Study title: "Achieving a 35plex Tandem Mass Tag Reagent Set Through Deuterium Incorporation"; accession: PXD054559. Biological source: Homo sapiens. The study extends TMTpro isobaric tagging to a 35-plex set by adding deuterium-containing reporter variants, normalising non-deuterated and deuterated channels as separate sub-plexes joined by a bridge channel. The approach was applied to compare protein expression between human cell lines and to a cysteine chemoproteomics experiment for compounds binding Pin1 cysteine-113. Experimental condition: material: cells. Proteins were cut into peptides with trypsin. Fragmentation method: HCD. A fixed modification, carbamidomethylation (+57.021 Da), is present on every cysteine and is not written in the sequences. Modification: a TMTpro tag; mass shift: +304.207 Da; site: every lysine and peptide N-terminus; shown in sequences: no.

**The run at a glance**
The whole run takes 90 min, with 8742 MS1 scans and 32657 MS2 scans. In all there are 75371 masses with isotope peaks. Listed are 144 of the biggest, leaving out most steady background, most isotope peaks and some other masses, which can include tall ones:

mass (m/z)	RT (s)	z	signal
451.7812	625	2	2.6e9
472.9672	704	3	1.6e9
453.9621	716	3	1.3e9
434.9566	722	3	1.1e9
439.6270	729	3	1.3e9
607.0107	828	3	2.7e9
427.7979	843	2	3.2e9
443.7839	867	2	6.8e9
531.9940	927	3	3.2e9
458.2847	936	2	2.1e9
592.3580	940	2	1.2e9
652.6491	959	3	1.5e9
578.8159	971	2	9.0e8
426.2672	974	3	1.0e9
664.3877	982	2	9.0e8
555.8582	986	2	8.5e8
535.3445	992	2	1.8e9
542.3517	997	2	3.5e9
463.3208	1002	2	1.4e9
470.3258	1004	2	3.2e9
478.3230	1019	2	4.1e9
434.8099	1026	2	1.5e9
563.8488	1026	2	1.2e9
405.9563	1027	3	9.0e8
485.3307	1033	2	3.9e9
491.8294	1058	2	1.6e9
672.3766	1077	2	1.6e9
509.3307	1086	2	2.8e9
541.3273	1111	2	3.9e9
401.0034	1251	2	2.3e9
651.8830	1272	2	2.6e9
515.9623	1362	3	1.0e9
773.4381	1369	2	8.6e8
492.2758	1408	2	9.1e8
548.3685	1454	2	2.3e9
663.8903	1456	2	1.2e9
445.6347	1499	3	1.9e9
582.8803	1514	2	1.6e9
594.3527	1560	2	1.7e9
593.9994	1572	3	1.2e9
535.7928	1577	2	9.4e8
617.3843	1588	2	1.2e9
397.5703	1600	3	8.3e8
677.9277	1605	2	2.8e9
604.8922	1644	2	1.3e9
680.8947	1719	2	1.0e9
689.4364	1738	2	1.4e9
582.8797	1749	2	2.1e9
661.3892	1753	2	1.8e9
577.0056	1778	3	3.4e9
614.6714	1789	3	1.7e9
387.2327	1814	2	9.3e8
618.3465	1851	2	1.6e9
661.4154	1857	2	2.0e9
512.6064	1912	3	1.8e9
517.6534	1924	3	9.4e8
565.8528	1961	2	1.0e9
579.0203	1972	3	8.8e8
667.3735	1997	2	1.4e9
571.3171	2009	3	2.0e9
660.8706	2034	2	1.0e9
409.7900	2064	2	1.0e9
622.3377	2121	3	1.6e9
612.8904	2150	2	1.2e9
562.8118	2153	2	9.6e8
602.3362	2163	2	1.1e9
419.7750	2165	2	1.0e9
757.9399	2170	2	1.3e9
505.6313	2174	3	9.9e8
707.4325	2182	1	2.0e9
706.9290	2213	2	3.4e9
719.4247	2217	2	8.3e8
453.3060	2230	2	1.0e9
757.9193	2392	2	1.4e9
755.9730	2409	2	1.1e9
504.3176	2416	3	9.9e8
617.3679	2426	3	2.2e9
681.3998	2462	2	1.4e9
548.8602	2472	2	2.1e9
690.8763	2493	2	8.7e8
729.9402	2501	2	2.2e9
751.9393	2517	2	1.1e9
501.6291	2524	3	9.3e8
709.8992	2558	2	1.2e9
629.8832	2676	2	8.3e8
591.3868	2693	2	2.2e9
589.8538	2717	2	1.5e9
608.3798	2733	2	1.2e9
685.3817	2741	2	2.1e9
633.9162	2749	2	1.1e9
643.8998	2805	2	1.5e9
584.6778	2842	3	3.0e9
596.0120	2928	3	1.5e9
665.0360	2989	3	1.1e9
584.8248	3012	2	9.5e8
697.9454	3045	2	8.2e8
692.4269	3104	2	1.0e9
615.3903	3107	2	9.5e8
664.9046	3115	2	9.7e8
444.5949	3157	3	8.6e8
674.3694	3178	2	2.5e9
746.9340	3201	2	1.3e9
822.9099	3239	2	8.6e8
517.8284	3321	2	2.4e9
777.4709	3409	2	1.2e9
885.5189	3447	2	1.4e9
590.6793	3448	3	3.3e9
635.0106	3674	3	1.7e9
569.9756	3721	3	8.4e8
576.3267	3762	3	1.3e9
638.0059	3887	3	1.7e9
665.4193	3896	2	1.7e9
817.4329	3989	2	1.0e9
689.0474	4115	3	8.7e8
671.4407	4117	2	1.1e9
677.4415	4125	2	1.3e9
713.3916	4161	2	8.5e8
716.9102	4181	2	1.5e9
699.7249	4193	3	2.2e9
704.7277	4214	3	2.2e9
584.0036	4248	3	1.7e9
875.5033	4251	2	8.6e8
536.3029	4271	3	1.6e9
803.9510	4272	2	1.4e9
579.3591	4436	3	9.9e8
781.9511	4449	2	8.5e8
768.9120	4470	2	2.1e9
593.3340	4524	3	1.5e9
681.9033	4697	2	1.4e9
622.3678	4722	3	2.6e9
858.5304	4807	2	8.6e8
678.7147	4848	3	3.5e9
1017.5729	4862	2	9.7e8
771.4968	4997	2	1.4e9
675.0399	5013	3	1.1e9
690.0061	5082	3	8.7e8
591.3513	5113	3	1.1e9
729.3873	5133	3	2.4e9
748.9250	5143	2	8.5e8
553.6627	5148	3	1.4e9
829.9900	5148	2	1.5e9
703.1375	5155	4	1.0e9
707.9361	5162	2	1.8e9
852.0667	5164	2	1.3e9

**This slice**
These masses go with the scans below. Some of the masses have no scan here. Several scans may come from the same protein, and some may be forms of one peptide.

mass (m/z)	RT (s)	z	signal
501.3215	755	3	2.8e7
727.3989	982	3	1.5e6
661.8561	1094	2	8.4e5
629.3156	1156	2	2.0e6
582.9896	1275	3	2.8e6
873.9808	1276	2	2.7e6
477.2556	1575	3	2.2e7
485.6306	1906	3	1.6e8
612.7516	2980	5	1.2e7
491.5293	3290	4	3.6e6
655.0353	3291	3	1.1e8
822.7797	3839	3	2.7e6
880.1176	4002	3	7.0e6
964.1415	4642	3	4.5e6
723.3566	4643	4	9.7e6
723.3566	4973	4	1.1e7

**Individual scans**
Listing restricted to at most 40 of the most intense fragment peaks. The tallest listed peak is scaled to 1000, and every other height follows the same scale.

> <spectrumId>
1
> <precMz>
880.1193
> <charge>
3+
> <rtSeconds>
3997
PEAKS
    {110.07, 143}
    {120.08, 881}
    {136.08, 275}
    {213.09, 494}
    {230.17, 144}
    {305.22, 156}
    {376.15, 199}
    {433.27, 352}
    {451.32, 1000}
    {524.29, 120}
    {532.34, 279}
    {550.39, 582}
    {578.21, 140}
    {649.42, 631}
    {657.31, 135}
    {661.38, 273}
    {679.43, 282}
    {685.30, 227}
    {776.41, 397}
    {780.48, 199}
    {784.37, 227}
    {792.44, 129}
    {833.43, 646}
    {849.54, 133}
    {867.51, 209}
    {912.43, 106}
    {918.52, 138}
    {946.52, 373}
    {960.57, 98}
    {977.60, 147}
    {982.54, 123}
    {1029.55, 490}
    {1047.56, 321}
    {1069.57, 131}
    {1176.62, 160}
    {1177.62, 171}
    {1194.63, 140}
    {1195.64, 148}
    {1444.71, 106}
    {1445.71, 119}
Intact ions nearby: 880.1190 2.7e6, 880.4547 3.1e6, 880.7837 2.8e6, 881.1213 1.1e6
Sequences that fit:
1) QVEDGLTFPDYSDSTEVK | 99%
Annotation: 451.32 (y1), 550.39 (y2), 679.43 (y3), 780.48 (y4), 867.51 (y5), 982.54 (y6), 1069.57 (y7), 1444.71 (y10), 433.27 (b1), 532.34 (b2), 661.38 (b3), 776.41 (b4), 833.43 (b5), 946.52 (b6), 1047.56 (b7), 1194.63 (b8), 1029.55 (b7-H2O), 1176.62 (b8-H2O), 918.52 (a6), 213.09 (int(PD)), 376.15 (int(PDY)), 578.21 (int(PDYSD)), 120.08 (imm(F)), 136.08 (imm(Y)), 305.22 (cleaved tag), 1177.62 (b8-H2O isotope), 1195.64 (b8 isotope), 1445.71 (y10 isotope)

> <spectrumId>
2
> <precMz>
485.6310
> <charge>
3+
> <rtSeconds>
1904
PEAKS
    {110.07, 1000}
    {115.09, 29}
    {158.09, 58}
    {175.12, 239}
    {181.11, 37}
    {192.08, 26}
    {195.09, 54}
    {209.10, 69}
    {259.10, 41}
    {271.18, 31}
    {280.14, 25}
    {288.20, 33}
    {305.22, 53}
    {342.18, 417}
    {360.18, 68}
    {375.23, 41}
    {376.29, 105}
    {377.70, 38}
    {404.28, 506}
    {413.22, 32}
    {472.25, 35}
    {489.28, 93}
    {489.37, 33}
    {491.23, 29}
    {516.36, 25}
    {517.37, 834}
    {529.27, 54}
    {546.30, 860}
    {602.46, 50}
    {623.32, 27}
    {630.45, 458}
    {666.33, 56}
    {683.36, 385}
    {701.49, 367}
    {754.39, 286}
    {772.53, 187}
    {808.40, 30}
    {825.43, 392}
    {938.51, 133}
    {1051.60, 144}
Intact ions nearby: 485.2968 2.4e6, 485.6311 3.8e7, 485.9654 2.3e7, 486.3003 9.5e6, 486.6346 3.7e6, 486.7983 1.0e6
Sequences that fit:
1) VLIAAHGNSLR | 99%
Annotation: 175.12 (y1), 288.20 (y2), 375.23 (y3), 489.28 (y4), 546.30 (y5), 683.36 (y6), 342.18 (y6^2), 754.39 (y7), 377.70 (y7^2), 825.43 (y8), 413.22 (y8^2), 938.51 (y9), 1051.60 (y10), 404.28 (b1), 517.37 (b2), 630.45 (b3), 701.49 (b4), 772.53 (b5), 158.09 (y1-NH3), 271.18 (y2-NH3), 472.25 (y4-NH3), 529.27 (y5-NH3), 666.33 (y6-NH3), 808.40 (y8-NH3), 376.29 (a1), 489.37 (a2), 602.46 (a3), 181.11 (int(AH-CO)), 195.09 (int(HG)), 209.10 (int(AH)), 259.10 (int(GNS)), 280.14 (int(AAH)), 110.07 (imm(H)), 305.22 (cleaved tag)

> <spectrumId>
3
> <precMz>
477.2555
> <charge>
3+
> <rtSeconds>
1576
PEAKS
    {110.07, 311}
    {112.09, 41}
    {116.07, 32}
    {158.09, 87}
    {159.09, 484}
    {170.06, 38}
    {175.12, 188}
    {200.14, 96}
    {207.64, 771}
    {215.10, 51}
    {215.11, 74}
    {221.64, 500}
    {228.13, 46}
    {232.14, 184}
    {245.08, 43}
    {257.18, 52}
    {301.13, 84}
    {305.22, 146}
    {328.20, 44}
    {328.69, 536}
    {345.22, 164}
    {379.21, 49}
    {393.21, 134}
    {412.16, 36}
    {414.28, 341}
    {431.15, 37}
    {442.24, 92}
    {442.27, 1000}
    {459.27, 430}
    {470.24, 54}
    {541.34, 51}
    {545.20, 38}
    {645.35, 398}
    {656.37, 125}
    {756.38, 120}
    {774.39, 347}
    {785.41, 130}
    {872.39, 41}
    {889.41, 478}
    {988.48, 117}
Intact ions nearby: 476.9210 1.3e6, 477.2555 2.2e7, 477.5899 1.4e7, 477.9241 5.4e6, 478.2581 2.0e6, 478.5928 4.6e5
Sequences that fit:
1) HVDEWNIGR | 99%
Annotation: 175.12 (y1), 232.14 (y2), 345.22 (y3), 459.27 (y4), 645.35 (y5), 774.39 (y6), 889.41 (y7), 988.48 (y8), 442.27 (b1), 221.64 (b1^2), 541.34 (b2), 656.37 (b3), 328.69 (b3^2), 785.41 (b4), 393.21 (b4^2), 158.09 (y1-NH3), 215.11 (y2-NH3), 328.20 (y3-NH3), 442.24 (y4-NH3), 756.38 (y6-H2O), 872.39 (y7-NH3), 414.28 (a1), 200.14 (int(NI-CO)), 215.10 (int(VD)), 228.13 (int(NI)), 245.08 (int(DE)), 301.13 (int(WN)), 431.15 (int(DEW)), 545.20 (int(DEWN)), 110.07 (imm(H)), 112.09 (imm(R-NH3)), 159.09 (imm(W)), 305.22 (cleaved tag)

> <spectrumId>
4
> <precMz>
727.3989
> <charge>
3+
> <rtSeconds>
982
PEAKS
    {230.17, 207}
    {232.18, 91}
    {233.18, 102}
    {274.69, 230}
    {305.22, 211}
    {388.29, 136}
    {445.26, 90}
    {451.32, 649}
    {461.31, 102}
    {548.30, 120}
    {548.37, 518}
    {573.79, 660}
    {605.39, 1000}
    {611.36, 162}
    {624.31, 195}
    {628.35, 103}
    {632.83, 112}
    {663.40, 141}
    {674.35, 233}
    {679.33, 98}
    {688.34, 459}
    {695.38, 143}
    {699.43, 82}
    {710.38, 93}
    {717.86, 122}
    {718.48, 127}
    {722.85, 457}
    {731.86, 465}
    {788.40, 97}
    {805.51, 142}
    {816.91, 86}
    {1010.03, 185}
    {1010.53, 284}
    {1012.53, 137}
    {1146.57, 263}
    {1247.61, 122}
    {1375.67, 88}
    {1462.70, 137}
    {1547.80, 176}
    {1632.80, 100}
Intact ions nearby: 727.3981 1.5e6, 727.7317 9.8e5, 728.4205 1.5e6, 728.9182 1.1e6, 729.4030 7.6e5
Sequences that fit:
1) RPSQEEDTQSIGPK | 99%
Annotation: 451.32 (y1), 548.37 (y2), 274.69 (y2^2), 605.39 (y3), 718.48 (y4), 805.51 (y5), 461.31 (b1), 1146.57 (b7), 573.79 (b7^2), 1247.61 (b8), 624.31 (b8^2), 1375.67 (b9), 688.34 (b9^2), 1462.70 (b10), 731.86 (b10^2), 788.40 (b11^2), 1632.80 (b12), 816.91 (b12^2), 679.33 (b9-H2O^2), 722.85 (b10-H2O^2), 305.22 (cleaved tag)

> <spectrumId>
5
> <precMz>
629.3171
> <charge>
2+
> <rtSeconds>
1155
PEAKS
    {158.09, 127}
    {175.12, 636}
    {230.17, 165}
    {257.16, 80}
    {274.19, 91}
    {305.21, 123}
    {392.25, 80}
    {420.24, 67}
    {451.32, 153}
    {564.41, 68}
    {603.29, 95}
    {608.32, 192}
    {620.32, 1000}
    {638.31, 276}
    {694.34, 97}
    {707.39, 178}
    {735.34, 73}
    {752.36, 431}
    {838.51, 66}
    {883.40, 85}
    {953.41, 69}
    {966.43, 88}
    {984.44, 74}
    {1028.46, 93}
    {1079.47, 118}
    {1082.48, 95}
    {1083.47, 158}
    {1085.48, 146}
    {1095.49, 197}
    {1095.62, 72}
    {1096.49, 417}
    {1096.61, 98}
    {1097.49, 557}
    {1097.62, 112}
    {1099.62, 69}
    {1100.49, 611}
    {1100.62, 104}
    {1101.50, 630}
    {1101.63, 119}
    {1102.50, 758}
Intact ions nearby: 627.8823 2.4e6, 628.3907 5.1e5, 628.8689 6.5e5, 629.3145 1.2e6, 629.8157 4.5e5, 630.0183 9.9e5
Sequences that fit:
1) SMDNMTVR | 99%
Annotation: 175.12 (y1), 274.19 (y2), 620.32 (y5), 735.34 (y6), 392.25 (b1), 638.31 (b3), 752.36 (b4), 883.40 (b5), 984.44 (b6), 158.09 (y1-NH3), 257.16 (y2-NH3), 603.29 (y5-NH3), 966.43 (b6-H2O), 305.21 (cleaved tag)

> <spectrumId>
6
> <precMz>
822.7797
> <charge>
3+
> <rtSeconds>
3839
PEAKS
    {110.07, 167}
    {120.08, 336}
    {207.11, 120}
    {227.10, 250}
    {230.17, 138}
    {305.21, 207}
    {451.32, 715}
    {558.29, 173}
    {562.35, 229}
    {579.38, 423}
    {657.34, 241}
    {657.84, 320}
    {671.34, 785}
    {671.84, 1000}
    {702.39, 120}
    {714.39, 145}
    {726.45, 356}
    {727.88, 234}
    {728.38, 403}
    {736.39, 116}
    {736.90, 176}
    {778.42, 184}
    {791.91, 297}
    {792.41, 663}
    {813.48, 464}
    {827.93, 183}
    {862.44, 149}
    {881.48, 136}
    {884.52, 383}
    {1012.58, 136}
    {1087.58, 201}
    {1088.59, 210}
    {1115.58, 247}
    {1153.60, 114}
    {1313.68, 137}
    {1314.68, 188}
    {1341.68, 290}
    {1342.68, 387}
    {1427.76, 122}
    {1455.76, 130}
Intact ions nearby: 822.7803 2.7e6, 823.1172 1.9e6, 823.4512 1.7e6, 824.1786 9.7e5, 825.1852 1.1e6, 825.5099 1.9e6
Sequences that fit:
1) RFGSEFSPELQASFQK | 99%
Annotation: 451.32 (y1), 579.38 (y2), 726.45 (y3), 813.48 (y4), 884.52 (y5), 1012.58 (y6), 881.48 (b5), 1115.58 (b7), 558.29 (b7^2), 1341.68 (b9), 671.34 (b9^2), 727.88 (b10^2), 791.91 (b11^2), 562.35 (y2-NH3), 862.44 (b13-NH3^2), 1087.58 (a7), 1313.68 (a9), 227.10 (int(PE)), 120.08 (imm(F)), 305.21 (cleaved tag), 671.84 (b9^2 isotope), 728.38 (b10^2 isotope), 1088.59 (a7 isotope), 1314.68 (a9 isotope), 1342.68 (b9 isotope)

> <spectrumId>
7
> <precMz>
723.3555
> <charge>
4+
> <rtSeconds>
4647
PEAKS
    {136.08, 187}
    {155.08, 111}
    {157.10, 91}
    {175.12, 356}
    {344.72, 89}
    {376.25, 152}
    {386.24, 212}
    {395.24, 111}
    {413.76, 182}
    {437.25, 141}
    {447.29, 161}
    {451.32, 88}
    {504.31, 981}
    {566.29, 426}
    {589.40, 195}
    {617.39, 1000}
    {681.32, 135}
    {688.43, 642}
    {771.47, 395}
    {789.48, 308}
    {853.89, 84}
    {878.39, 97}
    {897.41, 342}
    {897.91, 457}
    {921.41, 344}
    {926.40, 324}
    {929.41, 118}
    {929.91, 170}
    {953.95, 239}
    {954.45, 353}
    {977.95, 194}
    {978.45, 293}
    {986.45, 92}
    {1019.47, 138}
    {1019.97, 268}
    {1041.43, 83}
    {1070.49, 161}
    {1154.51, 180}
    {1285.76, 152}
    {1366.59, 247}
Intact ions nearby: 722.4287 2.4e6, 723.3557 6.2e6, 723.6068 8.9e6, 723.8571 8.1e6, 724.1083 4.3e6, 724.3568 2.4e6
Sequences that fit:
1) AAGLATM(ox)ISTMRPDIDNMDEYVR | 90%
2) AAGLATMISTM(ox)RPDIDNMDEYVR | 10%
Localization is not certain.
Annotation (best match): 175.12 (y1), 437.25 (y3), 566.29 (y4), 681.32 (y5), 926.40 (y7), 1041.43 (y8), 1154.51 (y9), 1366.59 (y11), 921.41 (y15^2), 977.95 (y16^2), 376.25 (b1), 447.29 (b2), 504.31 (b3), 617.39 (b4), 688.43 (b5), 789.48 (b6), 771.47 (b6-H2O), 589.40 (a4), 136.08 (imm(Y)), 978.45 (y16^2 isotope)

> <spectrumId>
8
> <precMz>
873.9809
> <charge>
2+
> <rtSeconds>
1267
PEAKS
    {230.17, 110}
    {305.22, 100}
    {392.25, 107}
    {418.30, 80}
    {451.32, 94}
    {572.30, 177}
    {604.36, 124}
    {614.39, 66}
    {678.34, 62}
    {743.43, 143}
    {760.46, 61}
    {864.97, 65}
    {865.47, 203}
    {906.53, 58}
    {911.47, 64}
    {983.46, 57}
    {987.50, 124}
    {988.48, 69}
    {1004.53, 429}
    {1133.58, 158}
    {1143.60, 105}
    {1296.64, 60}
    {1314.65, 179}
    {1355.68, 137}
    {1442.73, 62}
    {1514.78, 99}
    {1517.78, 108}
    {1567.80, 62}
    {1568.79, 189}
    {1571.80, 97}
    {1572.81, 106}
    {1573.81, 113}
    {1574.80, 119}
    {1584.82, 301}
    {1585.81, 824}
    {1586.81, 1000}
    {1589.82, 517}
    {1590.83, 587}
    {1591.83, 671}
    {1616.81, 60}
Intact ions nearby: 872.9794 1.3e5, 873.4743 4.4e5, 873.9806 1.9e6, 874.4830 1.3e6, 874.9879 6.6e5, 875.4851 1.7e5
Sequences that fit:
1) IADREDEYK | 99%
Annotation: 451.32 (y1), 614.39 (y2), 743.43 (y3), 987.50 (y5), 1143.60 (y6), 572.30 (y6^2), 418.30 (b1), 604.36 (b3), 760.46 (b4), 1004.53 (b6), 1133.58 (b7), 1296.64 (b8), 864.97 (precursor-H2O^2), 865.47 (precursor-NH3^2), 305.22 (cleaved tag)

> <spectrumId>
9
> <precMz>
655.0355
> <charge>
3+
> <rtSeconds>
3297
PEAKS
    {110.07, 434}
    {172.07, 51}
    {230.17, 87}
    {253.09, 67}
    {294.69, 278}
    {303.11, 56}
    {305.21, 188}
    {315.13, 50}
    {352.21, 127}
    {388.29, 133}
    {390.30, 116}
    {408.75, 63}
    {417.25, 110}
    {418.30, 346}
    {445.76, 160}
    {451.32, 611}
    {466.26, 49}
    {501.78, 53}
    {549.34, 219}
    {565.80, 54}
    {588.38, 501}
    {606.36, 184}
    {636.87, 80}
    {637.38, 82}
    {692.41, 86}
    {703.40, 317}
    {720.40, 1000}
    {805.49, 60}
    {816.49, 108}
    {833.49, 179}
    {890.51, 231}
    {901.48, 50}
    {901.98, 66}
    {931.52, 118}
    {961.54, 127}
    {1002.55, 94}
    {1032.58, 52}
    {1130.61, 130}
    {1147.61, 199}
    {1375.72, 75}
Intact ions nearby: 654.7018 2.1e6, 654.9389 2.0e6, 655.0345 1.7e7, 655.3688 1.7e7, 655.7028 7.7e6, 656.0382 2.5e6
Sequences that fit:
1) IMGNLGAADIDHK | 99%
Annotation: 451.32 (y1), 588.38 (y2), 294.69 (y2^2), 703.40 (y3), 352.21 (y3^2), 816.49 (y4), 408.75 (y4^2), 931.52 (y5), 466.26 (y5^2), 1002.55 (y6), 501.78 (y6^2), 1130.61 (y8), 565.80 (y8^2), 418.30 (b1), 549.34 (b2), 606.36 (b3), 720.40 (b4), 833.49 (b5), 890.51 (b6), 961.54 (b7), 1032.58 (b8), 1147.61 (b9), 1375.72 (b11), 390.30 (a1), 692.41 (a4), 805.49 (a5), 172.07 (int(GN)), 253.09 (int(DH)), 303.11 (int(MGN)), 315.13 (int(GAAD)), 110.07 (imm(H)), 305.21 (cleaved tag)

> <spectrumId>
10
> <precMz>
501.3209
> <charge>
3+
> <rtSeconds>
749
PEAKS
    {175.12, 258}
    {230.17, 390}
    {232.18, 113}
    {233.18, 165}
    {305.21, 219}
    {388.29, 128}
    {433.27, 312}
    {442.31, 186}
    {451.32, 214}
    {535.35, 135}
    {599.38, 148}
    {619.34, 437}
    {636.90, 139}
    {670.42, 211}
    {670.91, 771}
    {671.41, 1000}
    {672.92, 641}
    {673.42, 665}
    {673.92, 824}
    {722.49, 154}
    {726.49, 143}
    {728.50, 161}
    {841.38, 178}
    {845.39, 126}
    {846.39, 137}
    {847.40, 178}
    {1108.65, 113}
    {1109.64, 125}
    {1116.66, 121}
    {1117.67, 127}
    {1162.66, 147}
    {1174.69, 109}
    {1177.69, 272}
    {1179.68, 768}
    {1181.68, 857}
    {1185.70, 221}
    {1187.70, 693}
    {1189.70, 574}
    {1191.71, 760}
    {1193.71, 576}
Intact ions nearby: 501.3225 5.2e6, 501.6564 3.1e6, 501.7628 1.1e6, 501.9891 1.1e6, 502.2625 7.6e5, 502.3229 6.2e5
Sequences that fit: unknown

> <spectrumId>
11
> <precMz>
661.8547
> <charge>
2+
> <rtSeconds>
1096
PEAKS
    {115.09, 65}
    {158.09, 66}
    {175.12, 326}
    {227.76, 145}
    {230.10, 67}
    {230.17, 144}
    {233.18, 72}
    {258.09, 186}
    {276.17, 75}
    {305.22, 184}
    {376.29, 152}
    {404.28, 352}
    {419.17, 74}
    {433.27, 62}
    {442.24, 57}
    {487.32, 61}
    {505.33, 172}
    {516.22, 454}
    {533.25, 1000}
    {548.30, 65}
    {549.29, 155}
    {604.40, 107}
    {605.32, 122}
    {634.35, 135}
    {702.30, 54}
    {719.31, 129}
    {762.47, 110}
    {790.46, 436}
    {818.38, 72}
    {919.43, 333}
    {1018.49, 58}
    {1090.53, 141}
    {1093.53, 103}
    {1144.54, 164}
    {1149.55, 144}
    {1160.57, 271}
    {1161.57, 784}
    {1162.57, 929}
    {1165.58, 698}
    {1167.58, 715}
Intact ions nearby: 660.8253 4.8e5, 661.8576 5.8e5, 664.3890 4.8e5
Sequences that fit:
1) VTVGEPCTR | 99%
Annotation: 175.12 (y1), 276.17 (y2), 533.25 (y4), 719.31 (y6), 818.38 (y7), 919.43 (y8), 404.28 (b1), 505.33 (b2), 604.40 (b3), 790.46 (b5), 158.09 (y1-NH3), 419.17 (y3-NH3), 516.22 (y4-NH3), 487.32 (b2-H2O), 376.29 (a1), 762.47 (a5), 230.10 (int(PC-CO)), 258.09 (int(PC)), 305.22 (cleaved tag)

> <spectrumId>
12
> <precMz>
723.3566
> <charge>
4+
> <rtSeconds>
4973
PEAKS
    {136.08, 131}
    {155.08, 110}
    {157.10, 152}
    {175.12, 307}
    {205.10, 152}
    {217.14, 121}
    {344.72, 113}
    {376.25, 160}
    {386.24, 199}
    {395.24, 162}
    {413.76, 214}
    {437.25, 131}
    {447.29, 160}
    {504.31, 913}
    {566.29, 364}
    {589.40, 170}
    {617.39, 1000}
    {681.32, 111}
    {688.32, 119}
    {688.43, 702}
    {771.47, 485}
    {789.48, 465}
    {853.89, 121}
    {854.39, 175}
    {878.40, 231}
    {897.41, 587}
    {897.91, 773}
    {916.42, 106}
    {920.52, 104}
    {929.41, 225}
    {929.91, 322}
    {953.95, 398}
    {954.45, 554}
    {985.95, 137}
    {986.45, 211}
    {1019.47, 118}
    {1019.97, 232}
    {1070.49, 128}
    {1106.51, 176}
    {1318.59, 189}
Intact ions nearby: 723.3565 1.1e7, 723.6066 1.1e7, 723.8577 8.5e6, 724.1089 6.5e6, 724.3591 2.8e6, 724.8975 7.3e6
Same precursor as scan 7, but 5 min later. A modification may sit on another residue here, which would move the fragments between the two sites. The peaks in common include that scan's b3, b4, b5, b6, y1, y3, y4 and y5.
Sequences that fit:
1) AAGLATMISTMRPDIDNM(ox)DEYVR | 65%
2) AAGLATMISTM(ox)RPDIDNMDEYVR | 35%
Localization is not certain.
Annotation (best match): 175.12 (y1), 437.25 (y3), 566.29 (y4), 681.32 (y5), 929.41 (y15^2), 985.95 (y16^2), 376.25 (b1), 447.29 (b2), 504.31 (b3), 617.39 (b4), 688.43 (b5), 789.48 (b6), 920.52 (b7), 878.40 (y7-CH4SO), 1106.51 (y9-CH4SO), 1318.59 (y11-CH4SO), 897.41 (y15-CH4SO^2), 953.95 (y16-CH4SO^2), 771.47 (b6-H2O), 589.40 (a4), 136.08 (imm(Y)), 897.91 (y15-CH4SO^2 isotope), 929.91 (y15^2 isotope), 954.45 (y16-CH4SO^2 isotope), 986.45 (y16^2 isotope)

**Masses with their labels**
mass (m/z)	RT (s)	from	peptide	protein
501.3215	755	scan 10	unassigned	-
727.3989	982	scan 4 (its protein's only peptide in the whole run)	RPSQEEDTQSIGPK	CRY1 (rests on one peptide)
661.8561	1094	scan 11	VTVGEPCTR	KDM4A
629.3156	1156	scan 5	SMDNMTVR	FDX1
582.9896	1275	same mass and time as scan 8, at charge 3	IADREDEYK	SF3B1
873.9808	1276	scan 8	IADREDEYK	SF3B1
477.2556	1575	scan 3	HVDEWNIGR	KDM4A
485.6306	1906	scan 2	VLIAAHGNSLR	PGAM1 (or a close relative)
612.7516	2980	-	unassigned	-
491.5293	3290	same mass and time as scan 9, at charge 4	IMGNLGAADIDHK	SF3B1
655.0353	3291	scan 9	IMGNLGAADIDHK	SF3B1
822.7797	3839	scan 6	RFGSEFSPELQASFQK	Hemoglobin fetal subunit beta (P02081) of Bos taurus (or a close relative), a contaminant
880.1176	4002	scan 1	QVEDGLTFPDYSDSTEVK	KDM4A
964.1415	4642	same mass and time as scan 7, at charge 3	AAGLATM(ox)ISTMRPDIDNMDEYVR (site uncertain)	SF3B1
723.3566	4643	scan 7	AAGLATM(ox)ISTMRPDIDNMDEYVR (site uncertain)	SF3B1
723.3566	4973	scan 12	AAGLATMISTMRPDIDNM(ox)DEYVR (site uncertain)	SF3B1

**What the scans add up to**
- Scans 1, 3 and 11: 3 peptides of Lysine-specific demethylase 4A (KDM4A, O75164). These scans cover residues 144-152, 446-463 and 554-562 of its 1064 residues.
- Scans 7, 8, 9 and 12: 3 peptides of Splicing factor 3B subunit 1 (SF3B1, O75533). These scans cover residues 112-120, 603-625 and 875-887 of its 1304 residues.